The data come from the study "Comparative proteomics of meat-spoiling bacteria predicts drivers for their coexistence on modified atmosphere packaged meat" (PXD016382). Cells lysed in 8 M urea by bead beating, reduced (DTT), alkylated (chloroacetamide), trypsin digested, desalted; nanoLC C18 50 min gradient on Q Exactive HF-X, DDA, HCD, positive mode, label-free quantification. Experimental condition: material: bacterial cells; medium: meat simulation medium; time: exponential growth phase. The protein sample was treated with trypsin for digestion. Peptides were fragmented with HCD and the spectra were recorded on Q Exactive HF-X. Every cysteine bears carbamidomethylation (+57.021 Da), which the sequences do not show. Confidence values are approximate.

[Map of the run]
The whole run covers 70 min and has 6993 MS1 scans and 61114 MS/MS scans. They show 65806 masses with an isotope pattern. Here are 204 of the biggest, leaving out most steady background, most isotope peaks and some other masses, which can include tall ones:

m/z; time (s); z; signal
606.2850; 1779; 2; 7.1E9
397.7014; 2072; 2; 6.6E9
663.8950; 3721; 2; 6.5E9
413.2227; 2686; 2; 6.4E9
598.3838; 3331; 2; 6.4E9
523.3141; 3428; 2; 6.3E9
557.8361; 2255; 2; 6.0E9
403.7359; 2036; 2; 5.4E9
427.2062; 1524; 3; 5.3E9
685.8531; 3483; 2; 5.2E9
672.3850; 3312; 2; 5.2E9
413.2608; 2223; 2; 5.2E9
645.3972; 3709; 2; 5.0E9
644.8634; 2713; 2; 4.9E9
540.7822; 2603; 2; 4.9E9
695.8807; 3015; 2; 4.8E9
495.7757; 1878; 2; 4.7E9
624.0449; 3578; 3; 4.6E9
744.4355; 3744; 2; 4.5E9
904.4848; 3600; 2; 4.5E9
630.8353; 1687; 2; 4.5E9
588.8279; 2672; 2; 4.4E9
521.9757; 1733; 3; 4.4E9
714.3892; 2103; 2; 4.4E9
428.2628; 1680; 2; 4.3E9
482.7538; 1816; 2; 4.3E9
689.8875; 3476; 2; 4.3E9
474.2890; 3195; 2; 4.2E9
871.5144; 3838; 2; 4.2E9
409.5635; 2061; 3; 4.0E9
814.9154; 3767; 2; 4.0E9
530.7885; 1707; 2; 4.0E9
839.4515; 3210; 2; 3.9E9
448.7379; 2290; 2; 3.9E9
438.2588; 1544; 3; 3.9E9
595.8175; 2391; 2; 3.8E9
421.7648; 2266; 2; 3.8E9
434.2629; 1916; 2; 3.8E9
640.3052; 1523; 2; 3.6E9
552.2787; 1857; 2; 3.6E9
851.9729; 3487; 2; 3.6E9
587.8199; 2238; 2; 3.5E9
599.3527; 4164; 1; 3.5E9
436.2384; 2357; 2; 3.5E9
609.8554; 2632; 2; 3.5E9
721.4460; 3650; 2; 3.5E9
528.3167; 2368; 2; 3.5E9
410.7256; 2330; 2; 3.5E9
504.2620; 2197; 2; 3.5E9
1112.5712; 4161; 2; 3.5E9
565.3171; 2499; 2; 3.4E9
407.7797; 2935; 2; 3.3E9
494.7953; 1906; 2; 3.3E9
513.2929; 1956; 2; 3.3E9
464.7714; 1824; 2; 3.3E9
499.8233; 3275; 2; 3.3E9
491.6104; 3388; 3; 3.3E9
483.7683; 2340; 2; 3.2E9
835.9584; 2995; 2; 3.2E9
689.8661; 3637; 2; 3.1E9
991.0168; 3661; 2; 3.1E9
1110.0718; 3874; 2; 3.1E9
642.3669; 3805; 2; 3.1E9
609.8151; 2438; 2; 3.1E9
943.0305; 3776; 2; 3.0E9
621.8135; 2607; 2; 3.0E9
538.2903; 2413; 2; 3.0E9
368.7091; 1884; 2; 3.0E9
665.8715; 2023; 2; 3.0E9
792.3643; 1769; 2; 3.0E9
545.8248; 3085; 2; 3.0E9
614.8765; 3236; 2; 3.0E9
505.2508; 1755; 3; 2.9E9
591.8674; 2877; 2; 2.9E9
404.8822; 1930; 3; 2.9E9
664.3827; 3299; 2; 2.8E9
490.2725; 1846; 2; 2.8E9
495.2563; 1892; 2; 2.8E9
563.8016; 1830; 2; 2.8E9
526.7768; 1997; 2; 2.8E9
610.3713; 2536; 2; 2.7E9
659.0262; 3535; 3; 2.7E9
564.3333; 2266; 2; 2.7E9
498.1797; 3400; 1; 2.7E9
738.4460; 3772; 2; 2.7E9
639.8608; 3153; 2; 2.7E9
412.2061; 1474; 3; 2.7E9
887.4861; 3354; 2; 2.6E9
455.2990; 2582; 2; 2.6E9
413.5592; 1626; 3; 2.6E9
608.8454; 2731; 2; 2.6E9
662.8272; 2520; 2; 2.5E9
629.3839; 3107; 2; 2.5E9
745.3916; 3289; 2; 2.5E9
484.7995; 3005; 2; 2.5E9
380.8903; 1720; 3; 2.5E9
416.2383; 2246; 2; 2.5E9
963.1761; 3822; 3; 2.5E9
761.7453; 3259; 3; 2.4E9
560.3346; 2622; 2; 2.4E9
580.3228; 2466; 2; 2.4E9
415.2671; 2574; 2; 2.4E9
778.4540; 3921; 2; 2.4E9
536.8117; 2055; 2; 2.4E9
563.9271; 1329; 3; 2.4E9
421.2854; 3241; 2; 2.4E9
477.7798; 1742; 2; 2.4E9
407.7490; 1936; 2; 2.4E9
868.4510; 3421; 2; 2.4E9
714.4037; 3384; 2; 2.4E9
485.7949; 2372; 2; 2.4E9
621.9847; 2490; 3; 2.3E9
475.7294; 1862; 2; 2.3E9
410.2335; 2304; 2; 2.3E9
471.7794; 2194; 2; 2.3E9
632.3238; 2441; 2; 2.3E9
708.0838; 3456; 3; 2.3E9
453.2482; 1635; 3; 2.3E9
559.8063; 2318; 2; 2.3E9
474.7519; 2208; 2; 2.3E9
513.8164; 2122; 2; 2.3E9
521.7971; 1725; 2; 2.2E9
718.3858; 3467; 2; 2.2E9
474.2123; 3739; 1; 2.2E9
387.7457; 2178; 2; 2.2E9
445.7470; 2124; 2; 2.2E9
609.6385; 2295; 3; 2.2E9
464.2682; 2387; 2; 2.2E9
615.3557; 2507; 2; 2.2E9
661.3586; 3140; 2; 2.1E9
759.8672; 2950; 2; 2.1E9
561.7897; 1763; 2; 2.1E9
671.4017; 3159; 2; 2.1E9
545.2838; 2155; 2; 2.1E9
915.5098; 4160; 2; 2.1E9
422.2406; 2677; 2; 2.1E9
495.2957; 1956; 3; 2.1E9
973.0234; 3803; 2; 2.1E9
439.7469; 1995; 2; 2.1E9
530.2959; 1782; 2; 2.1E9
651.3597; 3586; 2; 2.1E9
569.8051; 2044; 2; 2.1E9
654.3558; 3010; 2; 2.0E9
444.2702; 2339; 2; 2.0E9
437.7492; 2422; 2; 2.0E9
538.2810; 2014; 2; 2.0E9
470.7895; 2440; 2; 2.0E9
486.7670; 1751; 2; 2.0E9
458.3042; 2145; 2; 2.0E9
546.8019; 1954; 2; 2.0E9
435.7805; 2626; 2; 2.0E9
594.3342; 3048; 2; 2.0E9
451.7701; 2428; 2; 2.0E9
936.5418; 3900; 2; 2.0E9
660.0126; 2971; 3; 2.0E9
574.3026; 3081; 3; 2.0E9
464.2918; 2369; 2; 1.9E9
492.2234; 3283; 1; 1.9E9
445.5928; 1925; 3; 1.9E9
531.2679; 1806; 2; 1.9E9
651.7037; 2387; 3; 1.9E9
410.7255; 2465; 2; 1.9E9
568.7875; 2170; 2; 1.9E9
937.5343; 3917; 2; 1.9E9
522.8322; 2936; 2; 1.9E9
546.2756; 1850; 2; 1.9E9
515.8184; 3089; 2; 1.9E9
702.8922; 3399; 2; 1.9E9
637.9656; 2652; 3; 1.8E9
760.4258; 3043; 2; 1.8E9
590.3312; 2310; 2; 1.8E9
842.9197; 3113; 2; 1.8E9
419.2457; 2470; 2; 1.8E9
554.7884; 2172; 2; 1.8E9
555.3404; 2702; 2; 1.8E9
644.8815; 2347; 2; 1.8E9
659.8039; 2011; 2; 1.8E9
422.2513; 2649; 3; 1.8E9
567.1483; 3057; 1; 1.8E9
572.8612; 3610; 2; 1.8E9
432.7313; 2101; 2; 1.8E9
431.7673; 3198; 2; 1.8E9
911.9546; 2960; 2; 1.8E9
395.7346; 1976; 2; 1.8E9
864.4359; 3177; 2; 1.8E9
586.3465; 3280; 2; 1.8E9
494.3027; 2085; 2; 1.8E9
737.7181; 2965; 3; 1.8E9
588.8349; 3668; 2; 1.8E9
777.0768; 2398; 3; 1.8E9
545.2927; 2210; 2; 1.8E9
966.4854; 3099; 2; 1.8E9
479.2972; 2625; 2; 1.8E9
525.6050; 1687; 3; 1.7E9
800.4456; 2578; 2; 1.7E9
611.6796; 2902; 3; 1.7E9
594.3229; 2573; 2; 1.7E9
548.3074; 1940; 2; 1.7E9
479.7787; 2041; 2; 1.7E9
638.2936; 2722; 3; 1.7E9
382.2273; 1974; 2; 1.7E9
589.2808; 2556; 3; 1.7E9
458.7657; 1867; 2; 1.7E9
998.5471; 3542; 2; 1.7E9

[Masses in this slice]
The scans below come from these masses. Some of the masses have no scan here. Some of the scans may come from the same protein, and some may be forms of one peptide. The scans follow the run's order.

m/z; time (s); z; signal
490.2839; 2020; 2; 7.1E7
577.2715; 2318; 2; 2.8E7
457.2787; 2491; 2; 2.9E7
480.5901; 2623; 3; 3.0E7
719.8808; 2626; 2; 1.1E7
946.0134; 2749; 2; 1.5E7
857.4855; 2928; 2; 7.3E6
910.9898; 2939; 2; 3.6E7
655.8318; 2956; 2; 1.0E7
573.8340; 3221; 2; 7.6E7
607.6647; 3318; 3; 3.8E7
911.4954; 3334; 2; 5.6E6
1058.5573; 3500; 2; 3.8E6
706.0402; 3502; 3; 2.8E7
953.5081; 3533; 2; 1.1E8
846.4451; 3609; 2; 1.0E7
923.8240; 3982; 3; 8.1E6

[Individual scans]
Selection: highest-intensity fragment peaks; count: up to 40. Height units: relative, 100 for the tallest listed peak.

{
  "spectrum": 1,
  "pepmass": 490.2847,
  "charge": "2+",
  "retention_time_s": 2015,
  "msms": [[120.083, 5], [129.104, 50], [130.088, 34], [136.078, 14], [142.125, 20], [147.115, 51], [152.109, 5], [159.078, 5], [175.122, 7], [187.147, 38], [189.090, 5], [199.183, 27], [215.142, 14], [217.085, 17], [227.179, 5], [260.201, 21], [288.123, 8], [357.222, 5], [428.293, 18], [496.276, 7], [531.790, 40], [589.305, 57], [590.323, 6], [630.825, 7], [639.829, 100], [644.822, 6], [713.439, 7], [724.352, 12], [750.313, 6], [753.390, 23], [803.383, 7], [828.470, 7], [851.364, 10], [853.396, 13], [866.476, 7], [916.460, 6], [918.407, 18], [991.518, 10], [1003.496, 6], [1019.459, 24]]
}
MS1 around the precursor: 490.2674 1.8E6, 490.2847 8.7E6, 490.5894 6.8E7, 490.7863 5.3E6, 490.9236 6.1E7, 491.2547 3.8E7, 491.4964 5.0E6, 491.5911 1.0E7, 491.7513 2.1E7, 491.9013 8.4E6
Interpretation: IIYNTEVK
Assignment confidence: 0.85
Runners-up: none found
From: FAD-dependent oxidoreductase (MX635_02485, A0AAW8R738)
Ion assignments: y1 at 147.115; y1-H2O at 129.104; y1-NH3 at 130.088; a2 at 199.183; y6 at 753.390; imm(Y) at 136.078; y7 at 866.476; y5 at 590.323; b2 at 227.179; y3-H2O at 357.222

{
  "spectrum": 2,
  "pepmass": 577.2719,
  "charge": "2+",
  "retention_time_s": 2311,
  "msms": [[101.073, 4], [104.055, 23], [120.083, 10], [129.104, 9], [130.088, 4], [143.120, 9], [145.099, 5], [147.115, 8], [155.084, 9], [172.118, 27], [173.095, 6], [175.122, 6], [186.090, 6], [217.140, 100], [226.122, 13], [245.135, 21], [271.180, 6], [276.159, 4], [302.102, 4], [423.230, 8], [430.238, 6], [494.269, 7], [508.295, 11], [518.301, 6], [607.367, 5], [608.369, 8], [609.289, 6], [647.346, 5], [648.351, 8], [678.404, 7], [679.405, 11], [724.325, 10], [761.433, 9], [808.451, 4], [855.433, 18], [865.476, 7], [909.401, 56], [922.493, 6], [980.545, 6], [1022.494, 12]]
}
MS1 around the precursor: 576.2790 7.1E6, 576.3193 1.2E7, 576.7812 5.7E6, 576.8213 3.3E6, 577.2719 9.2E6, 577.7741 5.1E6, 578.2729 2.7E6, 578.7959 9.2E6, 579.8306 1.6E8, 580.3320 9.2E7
Interpretation: MLGQDDAFEK
Assignment confidence: 0.99
Runners-up: none found
From: FAD-dependent oxidoreductase (MX635_02485, A0AAW8R738)
Ion assignments: a2 at 217.140; y8 at 909.401; imm(M) at 104.055; b2 at 245.135; y9 at 1022.494; imm(F) at 120.083; y6 at 724.325; y1-H2O at 129.104; y3 at 423.230; y1 at 147.115; y4 at 494.269; int(GQ) at 186.090; y5 at 609.289; imm(Q) at 101.073; y2 at 276.159; y1-NH3 at 130.088; int(DDA) at 302.102

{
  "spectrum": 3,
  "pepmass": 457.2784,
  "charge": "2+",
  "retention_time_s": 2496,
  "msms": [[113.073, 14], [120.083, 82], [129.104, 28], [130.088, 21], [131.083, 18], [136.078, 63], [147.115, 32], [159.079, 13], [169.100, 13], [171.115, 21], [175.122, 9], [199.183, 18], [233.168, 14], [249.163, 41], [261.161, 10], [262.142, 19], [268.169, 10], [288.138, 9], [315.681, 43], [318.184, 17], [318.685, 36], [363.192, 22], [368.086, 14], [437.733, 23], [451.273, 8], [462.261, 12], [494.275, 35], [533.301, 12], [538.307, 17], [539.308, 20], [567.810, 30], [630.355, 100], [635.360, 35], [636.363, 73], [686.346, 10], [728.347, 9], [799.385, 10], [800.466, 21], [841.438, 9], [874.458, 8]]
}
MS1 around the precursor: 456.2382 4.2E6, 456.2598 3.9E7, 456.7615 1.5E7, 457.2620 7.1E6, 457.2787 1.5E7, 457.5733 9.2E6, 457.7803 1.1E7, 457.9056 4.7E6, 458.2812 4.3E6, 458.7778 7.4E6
Interpretation: LGLPAVSEK
Assignment confidence: 0.99
Runners-up: none found
From: FAD-dependent oxidoreductase (MX635_02485, A0AAW8R738)
Ion assignments: y6 at 630.355; y6++ at 315.681; y1 at 147.115; y1-H2O at 129.104; y3 at 363.192; y8 at 800.466; y1-NH3 at 130.088; b2 at 171.115; y4 at 462.261; y5 at 533.301; int(GLP) at 268.169

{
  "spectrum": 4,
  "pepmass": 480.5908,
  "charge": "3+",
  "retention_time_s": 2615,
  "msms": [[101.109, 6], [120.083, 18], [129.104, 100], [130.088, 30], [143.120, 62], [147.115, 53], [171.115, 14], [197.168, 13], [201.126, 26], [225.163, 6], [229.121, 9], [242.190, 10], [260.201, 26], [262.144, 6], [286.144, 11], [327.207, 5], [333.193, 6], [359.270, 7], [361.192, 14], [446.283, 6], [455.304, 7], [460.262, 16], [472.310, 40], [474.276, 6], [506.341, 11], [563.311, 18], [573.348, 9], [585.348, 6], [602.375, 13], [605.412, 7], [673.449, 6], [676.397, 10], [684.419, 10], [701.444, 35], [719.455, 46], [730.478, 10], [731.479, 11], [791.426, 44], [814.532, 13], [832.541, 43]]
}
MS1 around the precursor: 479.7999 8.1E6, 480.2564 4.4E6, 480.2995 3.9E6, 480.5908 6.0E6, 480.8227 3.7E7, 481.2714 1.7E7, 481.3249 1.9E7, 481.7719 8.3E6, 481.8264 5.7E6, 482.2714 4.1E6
Interpretation: unknown

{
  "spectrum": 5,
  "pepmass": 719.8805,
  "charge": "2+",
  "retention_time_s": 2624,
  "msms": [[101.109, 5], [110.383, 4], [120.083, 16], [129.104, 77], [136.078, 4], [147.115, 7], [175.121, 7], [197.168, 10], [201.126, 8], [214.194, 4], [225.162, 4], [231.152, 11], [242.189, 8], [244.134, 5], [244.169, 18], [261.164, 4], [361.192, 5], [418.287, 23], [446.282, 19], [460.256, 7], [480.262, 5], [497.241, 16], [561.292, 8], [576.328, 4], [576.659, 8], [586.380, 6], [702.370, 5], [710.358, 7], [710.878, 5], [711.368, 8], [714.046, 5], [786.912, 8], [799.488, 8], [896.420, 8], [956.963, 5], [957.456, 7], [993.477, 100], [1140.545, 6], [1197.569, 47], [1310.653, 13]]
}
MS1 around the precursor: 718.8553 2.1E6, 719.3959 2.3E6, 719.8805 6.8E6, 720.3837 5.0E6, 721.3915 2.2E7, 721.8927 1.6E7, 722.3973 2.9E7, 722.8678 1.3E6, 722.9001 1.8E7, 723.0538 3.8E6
Interpretation: KIGFPGETEFTGR
Assignment confidence: 0.99
Runners-up: none found
From: FAD-dependent oxidoreductase (MX635_02485, A0AAW8R738)
Ion assignments: y9 at 993.477; y11 at 1197.569; a4 at 418.287; b4 at 446.282; y9++ at 497.241; imm(F) at 120.083; y12 at 1310.653; y8 at 896.420; b2 at 242.189; prec-NH3++ at 711.368; y1 at 175.121; y6 at 710.358; y10 at 1140.545; y4 at 480.262; a1 at 101.109; prec-H2O++ at 710.878; a2 at 214.194; b2-NH3 at 225.162

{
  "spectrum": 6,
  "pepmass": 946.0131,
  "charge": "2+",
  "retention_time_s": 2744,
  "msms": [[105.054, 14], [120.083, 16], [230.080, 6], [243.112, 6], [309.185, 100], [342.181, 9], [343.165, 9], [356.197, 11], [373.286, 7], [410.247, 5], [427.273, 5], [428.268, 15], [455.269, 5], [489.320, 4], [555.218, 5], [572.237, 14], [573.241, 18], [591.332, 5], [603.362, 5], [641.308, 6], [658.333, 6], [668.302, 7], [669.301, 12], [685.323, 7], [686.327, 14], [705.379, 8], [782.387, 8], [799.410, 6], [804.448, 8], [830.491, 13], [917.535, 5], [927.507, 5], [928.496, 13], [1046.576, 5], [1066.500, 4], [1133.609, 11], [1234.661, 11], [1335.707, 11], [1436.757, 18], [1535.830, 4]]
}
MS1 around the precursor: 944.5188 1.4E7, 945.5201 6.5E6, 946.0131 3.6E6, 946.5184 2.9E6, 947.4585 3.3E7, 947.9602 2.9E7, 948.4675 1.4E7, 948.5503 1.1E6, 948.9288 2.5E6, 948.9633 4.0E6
Interpretation: IGGQVTTTSEIVNYPGVR
Assignment confidence: 0.99
Runners-up: none found
From: FAD-dependent oxidoreductase (MX635_02485, A0AAW8R738)
Ion assignments: y13 at 1436.757; y4 at 428.268; y12 at 1335.707; y10 at 1133.609; b4 at 356.197; y11 at 1234.661; int(GGQV) at 342.181; y6 at 705.379; y7 at 804.448; int(GGQ) at 243.112; y8 at 917.535; a5 at 427.273; b5 at 455.269; y9 at 1046.576; y5 at 591.332; y14 at 1535.830

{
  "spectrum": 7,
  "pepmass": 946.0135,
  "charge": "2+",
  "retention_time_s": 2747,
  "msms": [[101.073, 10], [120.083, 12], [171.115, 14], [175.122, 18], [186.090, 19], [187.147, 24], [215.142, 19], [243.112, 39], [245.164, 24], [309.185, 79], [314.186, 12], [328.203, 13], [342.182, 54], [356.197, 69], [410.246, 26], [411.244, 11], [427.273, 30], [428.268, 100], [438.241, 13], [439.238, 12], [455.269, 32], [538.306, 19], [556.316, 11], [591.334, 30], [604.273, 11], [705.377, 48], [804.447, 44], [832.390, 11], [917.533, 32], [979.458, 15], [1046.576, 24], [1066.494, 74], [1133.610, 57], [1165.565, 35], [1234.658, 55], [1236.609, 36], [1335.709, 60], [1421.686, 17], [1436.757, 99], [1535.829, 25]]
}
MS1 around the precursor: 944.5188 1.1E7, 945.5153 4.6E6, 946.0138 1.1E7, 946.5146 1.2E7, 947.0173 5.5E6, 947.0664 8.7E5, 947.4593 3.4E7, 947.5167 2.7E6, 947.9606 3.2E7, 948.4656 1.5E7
The same precursor as scan 6 and at about the same time. Shared peaks include scan 6's y7, y8, y9, y10, y11, y12, y13 and y14.
Interpretation: IGGQVTTTSEIVNYPGVR
Assignment confidence: 0.99
Runners-up: none found
From: FAD-dependent oxidoreductase (MX635_02485, A0AAW8R738)
Ion assignments: y4 at 428.268; y13 at 1436.757; b4 at 356.197; y12 at 1335.709; y10 at 1133.610; y11 at 1234.658; int(GGQV) at 342.182; y6 at 705.377; y7 at 804.447; int(GGQ) at 243.112; b5 at 455.269; y8 at 917.533; a5 at 427.273; y5 at 591.334; y14 at 1535.829; y9 at 1046.576; b6-H2O at 538.306; int(GQ) at 186.090; y1 at 175.122; b2 at 171.115; b5-NH3 at 438.241; a4 at 328.203; y3-NH3 at 314.186; b6 at 556.316; y4-NH3 at 411.244; imm(Q) at 101.073

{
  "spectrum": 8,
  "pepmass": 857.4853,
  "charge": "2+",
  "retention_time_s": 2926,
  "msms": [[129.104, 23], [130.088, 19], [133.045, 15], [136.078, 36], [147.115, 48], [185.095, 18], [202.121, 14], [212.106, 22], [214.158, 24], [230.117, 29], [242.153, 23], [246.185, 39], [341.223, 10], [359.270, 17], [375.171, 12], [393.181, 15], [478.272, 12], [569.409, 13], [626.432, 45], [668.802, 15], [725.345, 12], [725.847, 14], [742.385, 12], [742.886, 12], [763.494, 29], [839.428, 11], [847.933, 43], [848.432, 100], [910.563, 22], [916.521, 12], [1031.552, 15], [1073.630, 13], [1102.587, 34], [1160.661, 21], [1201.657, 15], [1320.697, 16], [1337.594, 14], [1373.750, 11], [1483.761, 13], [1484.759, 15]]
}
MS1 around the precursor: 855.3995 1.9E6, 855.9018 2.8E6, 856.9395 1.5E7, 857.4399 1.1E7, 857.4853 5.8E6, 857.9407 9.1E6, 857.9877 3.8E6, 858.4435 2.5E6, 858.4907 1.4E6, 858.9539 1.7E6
Interpretation: QIVTAVADGGIAATVAEK
Assignment confidence: 0.90
Runners-up: none found
From: FAD-dependent oxidoreductase (MX635_02485, A0AAW8R738)
Ion assignments: y1 at 147.115; y12 at 1102.587; a2 at 214.158; b2 at 242.153; y1-H2O at 129.104; y1-NH3 at 130.088; y11 at 1031.552; y13 at 1201.657; y10 at 916.521; y15 at 1373.750; b3 at 341.223
Further peaks fit a co-eluting peptide: QTYCSYFHGPLLVK (2+, m/z 856.94): b2 at 230.117; y2 at 246.185; y3 at 359.270; b3 at 393.181; y5 at 569.409; y6 at 626.432; y7 at 763.494; y8 at 910.563; y9 at 1073.630; y10 at 1160.661; y11 at 1320.697; y12 at 1483.761

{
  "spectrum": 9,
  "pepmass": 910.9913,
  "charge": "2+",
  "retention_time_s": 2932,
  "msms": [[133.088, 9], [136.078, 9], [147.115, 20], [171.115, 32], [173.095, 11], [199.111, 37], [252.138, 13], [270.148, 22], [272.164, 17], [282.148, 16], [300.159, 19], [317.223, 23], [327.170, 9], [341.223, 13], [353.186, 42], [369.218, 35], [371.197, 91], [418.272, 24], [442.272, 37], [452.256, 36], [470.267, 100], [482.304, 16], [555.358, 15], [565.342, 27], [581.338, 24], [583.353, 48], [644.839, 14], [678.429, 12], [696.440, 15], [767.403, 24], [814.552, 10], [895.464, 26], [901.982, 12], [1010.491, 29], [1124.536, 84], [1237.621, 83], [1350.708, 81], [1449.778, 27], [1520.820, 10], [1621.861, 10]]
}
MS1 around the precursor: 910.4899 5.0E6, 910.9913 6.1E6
Interpretation: TPTAVLLNDQGEYTGIK isolated at M+1
Assignment confidence: 0.99
Runners-up: none found
From: FAD-dependent oxidoreductase (MX635_02485, A0AAW8R738)
Ion assignments: b5 at 470.267; b4 at 371.197; y10 at 1124.536; y11 at 1237.621; y12 at 1350.708; b6 at 583.353; b4-H2O at 353.186; b2 at 199.111; a5 at 442.272; b5-H2O at 452.256; int(PTAV) at 369.218; a2 at 171.115; y9 at 1010.491; y13 at 1449.778; b6-H2O at 565.342; y8 at 895.464; y4 at 418.272; y7 at 767.403; y5 at 581.338; y3 at 317.223; int(PTA) at 270.148; y1 at 147.115; b3 at 300.159; a3 at 272.164; b3-H2O at 282.148; int(PTAVL) at 482.304; b7 at 696.440; a6 at 555.358; int(LLN) at 341.223; int(PTA-H2O) at 252.138; prec-NH3++ at 901.982; b7-H2O at 678.429; int(TA) at 173.095; y14 at 1520.820; y15 at 1621.861; imm(Y) at 136.078

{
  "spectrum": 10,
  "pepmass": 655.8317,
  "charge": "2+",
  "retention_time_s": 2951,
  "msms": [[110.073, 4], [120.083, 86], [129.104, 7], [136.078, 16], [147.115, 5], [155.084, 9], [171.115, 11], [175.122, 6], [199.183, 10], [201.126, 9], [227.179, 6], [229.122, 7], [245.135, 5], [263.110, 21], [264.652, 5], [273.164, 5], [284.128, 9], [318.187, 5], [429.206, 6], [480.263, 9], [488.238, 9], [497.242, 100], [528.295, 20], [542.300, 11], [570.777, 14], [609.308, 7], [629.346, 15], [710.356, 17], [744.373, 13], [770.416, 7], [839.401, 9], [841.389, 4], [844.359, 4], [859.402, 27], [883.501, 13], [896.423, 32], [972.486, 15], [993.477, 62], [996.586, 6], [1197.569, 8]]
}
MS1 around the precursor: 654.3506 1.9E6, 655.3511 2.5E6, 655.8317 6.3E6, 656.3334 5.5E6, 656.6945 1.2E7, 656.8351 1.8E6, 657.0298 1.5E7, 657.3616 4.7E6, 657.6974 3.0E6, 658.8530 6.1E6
Against scan 5, the neutral mass is about 128.10 Da lighter. The peaks in common include scan 5's y1, y4, y6, y8, y9, y9++ and y11. Moved by the same mass: scan 5's b4 to 318.187 (b3 here).
Interpretation: IGFPGETEFTGR
Assignment confidence: 0.99
Runners-up: none found
From: FAD-dependent oxidoreductase (MX635_02485, A0AAW8R738)
Ion assignments: y9++ at 497.242; imm(F) at 120.083; y9 at 993.477; y8 at 896.423; y6 at 710.356; y10++ at 570.777; b2 at 171.115; y4 at 480.263; y9-H2O++ at 488.238; int(PGE) at 284.128; int(PG) at 155.084; y7 at 839.401; y11 at 1197.569; y5 at 609.308; y1 at 175.122; b3 at 318.187
Further peaks fit a co-eluting peptide: DLLKNEGIIIDDTPQGAR (3+, m/z 656.69): b2 at 229.122; y5 at 528.295; y6 at 629.346; y7 at 744.373; b7 at 770.416; y8 at 859.402; b8 at 883.501; y9 at 972.486; b9 at 996.586

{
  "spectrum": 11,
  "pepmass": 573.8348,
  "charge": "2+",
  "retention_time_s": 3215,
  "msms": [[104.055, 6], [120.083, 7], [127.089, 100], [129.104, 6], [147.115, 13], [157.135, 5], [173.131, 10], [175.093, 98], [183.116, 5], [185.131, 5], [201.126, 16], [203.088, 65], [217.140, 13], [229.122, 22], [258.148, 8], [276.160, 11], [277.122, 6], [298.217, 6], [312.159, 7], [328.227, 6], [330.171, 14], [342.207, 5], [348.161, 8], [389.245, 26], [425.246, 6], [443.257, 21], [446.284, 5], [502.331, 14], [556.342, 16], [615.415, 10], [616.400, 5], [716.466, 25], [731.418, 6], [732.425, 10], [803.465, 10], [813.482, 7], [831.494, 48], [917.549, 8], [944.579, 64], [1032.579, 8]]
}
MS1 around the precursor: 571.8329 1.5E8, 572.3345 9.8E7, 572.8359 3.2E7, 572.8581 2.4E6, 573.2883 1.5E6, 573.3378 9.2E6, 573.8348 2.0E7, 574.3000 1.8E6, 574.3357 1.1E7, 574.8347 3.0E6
Interpretation: AMLDTLIIEK
Assignment confidence: 0.99
Runners-up: none found
From: FAD-dependent oxidoreductase (MX635_02485, A0AAW8R738)
Ion assignments: a2 at 175.093; b2 at 203.088; y8 at 944.579; y7 at 831.494; y3 at 389.245; y6 at 716.466; int(LD) at 229.122; int(LDTL) at 443.257; int(LD-CO) at 201.126; y4 at 502.331; int(LDT) at 330.171; y1 at 147.115; y2 at 276.160; y5 at 615.415; y2-H2O at 258.148; int(LDT-H2O) at 312.159; y7-H2O at 813.482; imm(M) at 104.055; y1-H2O at 129.104; int(TLI) at 328.227

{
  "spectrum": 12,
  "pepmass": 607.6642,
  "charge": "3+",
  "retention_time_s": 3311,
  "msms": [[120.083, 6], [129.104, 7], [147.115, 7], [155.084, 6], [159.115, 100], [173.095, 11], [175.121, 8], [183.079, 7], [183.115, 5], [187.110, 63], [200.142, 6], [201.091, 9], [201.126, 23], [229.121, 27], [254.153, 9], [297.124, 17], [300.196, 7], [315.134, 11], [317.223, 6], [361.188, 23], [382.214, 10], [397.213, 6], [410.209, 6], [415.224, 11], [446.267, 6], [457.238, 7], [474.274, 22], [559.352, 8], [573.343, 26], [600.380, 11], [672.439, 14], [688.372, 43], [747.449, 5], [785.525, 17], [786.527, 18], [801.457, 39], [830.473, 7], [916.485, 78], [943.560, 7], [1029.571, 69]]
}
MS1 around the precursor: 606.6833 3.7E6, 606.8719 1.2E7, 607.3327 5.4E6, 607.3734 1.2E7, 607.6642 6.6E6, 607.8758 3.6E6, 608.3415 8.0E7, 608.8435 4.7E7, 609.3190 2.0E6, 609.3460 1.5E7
Interpretation: VEAEMIDTALFPDLKK isolated at M+1
Assignment confidence: 0.50
Runners-up: none found
From: FAD-dependent oxidoreductase (MX635_02485, A0AAW8R738), if the peptide is right
Ion assignments: b2 at 229.121; a2 at 201.126; y5 at 600.380; y1 at 147.115; imm(F) at 120.083; y6 at 747.449

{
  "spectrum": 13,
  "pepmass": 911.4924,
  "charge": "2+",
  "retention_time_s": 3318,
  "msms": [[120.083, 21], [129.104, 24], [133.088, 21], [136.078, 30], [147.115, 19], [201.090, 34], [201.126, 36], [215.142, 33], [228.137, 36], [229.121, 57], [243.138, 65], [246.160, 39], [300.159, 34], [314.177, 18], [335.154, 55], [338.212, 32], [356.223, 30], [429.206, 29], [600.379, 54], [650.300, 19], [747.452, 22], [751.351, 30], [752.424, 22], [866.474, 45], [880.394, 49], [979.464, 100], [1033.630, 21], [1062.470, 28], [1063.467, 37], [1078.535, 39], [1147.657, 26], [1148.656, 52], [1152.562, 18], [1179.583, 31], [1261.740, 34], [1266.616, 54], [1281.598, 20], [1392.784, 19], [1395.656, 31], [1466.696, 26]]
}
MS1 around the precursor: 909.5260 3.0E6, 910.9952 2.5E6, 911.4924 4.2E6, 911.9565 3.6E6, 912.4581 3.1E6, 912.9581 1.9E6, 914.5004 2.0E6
Interpretation: VEAEMIDTALFPDLKK isolated at M+2
Assignment confidence: 0.90
Runners-up: none found
From: FAD-dependent oxidoreductase (MX635_02485, A0AAW8R738)
Ion assignments: b2 at 229.121; y5 at 600.379; y10 iso1 at 1148.656; a2 at 201.126; b3 at 300.159; b4 at 429.206; y10 at 1147.657; y1-H2O at 129.104; y6 at 747.452; imm(F) at 120.083; y1 at 147.115

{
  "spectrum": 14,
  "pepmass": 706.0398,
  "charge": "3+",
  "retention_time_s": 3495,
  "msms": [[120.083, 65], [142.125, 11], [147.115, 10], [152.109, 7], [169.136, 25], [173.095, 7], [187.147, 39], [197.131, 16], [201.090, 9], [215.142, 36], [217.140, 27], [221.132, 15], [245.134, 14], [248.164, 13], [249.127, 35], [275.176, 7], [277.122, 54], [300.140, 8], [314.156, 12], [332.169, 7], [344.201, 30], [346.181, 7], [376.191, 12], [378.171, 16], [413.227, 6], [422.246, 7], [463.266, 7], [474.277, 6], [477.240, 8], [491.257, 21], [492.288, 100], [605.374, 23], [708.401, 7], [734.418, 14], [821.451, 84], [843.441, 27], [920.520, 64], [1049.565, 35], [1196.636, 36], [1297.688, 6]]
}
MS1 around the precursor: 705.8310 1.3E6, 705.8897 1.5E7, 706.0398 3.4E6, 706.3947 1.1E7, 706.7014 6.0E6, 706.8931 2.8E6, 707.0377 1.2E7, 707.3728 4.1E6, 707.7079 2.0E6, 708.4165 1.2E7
Interpretation: IMSVPAMIMDHQQVIFGAK
Assignment confidence: 0.90
Runners-up: none found
From: FAD-dependent oxidoreductase (MX635_02485, A0AAW8R738)
Ion assignments: imm(F) at 120.083; y15++ at 843.441; a2 at 217.140; b2 at 245.134; b3-H2O at 314.156; y1 at 147.115; y3 at 275.176; y4 at 422.246; b3 at 332.169; b4-H2O at 413.227
Further peaks fit a co-eluting peptide: LTFEVSELPFTK (2+, m/z 705.89): b2 at 215.142; y2 at 248.164; b4 at 491.257; y4 at 492.288; y5 at 605.374; y6 at 734.418; y7 at 821.451; y8 at 920.520; y9 at 1049.565; y10 at 1196.636; y11 at 1297.688

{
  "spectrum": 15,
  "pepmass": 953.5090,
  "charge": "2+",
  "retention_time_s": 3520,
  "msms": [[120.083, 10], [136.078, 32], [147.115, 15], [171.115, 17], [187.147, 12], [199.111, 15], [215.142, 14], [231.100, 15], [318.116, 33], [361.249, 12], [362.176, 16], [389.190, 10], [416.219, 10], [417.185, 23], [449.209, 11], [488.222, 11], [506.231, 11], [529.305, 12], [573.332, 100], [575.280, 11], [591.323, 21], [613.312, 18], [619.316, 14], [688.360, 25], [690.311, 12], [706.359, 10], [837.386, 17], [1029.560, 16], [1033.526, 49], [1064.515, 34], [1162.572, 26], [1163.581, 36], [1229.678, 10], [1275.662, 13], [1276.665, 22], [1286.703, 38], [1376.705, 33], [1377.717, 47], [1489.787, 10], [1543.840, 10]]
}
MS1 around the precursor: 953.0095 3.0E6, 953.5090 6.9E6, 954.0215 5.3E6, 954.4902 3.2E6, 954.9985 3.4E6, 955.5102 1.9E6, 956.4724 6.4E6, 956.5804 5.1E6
Interpretation: LTTNVTIVNLFDQNDAK
Assignment confidence: 0.50
Runners-up: LTTNVTLVNLFDQNDAK (0.50)
I/L variants: identical fragment masses.
From: FAD-dependent oxidoreductase (MX635_02485, A0AAW8R738)
Ion assignments (best match): y12 at 1377.717; y10 at 1163.581; y9 at 1064.515; y11 at 1276.665; y7 at 837.386; y1 at 147.115; b2 at 215.142; y6 at 690.311; b5 at 529.305; a2 at 187.147; y5 at 575.280; imm(F) at 120.083; int(TTNV) at 416.219

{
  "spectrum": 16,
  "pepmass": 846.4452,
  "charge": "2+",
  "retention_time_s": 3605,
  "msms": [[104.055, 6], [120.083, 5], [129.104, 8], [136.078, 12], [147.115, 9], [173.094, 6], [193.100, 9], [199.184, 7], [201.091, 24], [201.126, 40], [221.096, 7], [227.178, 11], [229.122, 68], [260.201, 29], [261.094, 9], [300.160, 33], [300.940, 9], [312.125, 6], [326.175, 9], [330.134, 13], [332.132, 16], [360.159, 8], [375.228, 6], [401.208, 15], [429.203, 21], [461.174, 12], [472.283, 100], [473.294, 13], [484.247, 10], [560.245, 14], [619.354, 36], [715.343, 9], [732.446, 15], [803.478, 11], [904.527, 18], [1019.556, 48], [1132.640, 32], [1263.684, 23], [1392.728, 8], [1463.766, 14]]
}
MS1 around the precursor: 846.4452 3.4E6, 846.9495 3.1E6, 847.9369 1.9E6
Interpretation: VEAEMIDTALFPDLK
Assignment confidence: 0.99
Runners-up: none found
From: FAD-dependent oxidoreductase (MX635_02485, A0AAW8R738)
Ion assignments: y4 at 472.283; b2 at 229.122; y9 at 1019.556; a2 at 201.126; y5 at 619.354; b3 at 300.160; y10 at 1132.640; y2 at 260.201; int(EA) at 201.091; y11 at 1263.684; b4 at 429.203; y8 at 904.527; int(AEM) at 332.132; a4 at 401.208; y6 at 732.446; b5 at 560.245; y13 at 1463.766; int(EAE) at 330.134; int(EAEM) at 461.174; y7 at 803.478; int(EM) at 261.094; y1 at 147.115; int(PDL) at 326.175; y12 at 1392.728; y1-H2O at 129.104; int(FPD) at 360.159; imm(M) at 104.055; int(TA) at 173.094; y3 at 375.228; int(EAE-H2O) at 312.125; imm(F) at 120.083

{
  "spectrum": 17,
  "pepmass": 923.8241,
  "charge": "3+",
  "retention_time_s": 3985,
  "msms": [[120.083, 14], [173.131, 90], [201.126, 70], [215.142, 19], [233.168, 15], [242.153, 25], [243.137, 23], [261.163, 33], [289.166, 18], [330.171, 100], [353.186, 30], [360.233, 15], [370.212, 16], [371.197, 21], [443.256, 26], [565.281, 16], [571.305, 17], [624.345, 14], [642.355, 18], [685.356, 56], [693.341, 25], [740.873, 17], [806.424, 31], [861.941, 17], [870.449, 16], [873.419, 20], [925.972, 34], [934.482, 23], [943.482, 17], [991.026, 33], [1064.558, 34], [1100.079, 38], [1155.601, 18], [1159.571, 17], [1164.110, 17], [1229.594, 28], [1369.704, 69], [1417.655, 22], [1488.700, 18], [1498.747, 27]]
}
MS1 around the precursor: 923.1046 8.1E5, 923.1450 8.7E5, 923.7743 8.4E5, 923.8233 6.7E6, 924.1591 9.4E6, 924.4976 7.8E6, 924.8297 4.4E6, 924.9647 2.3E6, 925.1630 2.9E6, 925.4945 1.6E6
Interpretation: SIELQAFLQQIEPLSEHIQFENR
Assignment confidence: 0.99
Runners-up: none found
From: FAD-dependent oxidoreductase (MX635_02485, A0AAW8R738)
Ion assignments: b3 at 330.171; a2 at 173.131; b2 at 201.126; y11 at 1369.704; y11++ at 685.356; y18++ at 1100.079; y17++ at 1064.558; y15-NH3++ at 925.972; y16++ at 991.026; y6 at 806.424; int(ELQ-H2O) at 353.186; y12 at 1498.747; b4 at 443.256; int(LQ) at 242.153; y5 at 693.341; int(IE) at 243.137; y15++ at 934.482; int(ELQ) at 371.197; int(IE-CO) at 215.142; y2 at 289.166; b6 at 642.355; y19-NH3++ at 1155.601; y14-NH3++ at 861.941; y12-H2O++ at 740.873; y7 at 943.482; y9 at 1159.571; y19++ at 1164.110; y4 at 565.281; int(LQQ) at 370.212; y14++ at 870.449; imm(F) at 120.083; b6-H2O at 624.345
Further peaks fit a co-eluting peptide: FLVAGMGDALSTYFEAR (2+, m/z 924.46): b2 at 261.163; b3 at 360.233; y7 at 873.419; y11 at 1229.594; y13 at 1417.655; y14 at 1488.700

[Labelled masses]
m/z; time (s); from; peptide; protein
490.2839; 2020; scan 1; IIYNTEVK; FAD-dependent oxidoreductase (A0AAW8R738)
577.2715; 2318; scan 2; MLGQDDAFEK; FAD-dependent oxidoreductase (A0AAW8R738)
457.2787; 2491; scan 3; LGLPAVSEK; FAD-dependent oxidoreductase (A0AAW8R738)
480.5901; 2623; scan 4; no label; -
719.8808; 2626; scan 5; KIGFPGETEFTGR; FAD-dependent oxidoreductase (A0AAW8R738)
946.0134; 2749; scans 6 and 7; IGGQVTTTSEIVNYPGVR; FAD-dependent oxidoreductase (A0AAW8R738)
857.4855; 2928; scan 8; QIVTAVADGGIAATVAEK; FAD-dependent oxidoreductase (A0AAW8R738)
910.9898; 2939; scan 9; TPTAVLLNDQGEYTGIK isolated at M+1; FAD-dependent oxidoreductase (A0AAW8R738)
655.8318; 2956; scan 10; IGFPGETEFTGR; FAD-dependent oxidoreductase (A0AAW8R738)
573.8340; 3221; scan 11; AMLDTLIIEK; FAD-dependent oxidoreductase (A0AAW8R738)
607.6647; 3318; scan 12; VEAEMIDTALFPDLKK isolated at M+1 (uncertain); FAD-dependent oxidoreductase (A0AAW8R738), if the peptide is right
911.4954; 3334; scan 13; VEAEMIDTALFPDLKK isolated at M+2; FAD-dependent oxidoreductase (A0AAW8R738)
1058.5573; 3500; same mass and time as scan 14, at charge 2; IMSVPAMIMDHQQVIFGAK; FAD-dependent oxidoreductase (A0AAW8R738)
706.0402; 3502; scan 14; IMSVPAMIMDHQQVIFGAK; FAD-dependent oxidoreductase (A0AAW8R738)
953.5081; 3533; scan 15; LTTNVTIVNLFDQNDAK (I or L uncertain); FAD-dependent oxidoreductase (A0AAW8R738)
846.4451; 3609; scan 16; VEAEMIDTALFPDLK; FAD-dependent oxidoreductase (A0AAW8R738)
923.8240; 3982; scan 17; SIELQAFLQQIEPLSEHIQFENR; FAD-dependent oxidoreductase (A0AAW8R738)

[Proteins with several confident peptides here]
- Scans 1, 2, 3, 5, 6, 7, 8, 9, 10, 11, 13, 14, 15, 16 and 17: 14 peptides of FAD-dependent oxidoreductase (MX635_02485, A0AAW8R738). These scans cover residues 27-36, 39-56, 117-129, 197-204, 290-307, 316-324, 368-417, 424-440, 511-526 and 530-548 of its 561 residues. Scan 12 may belong here too.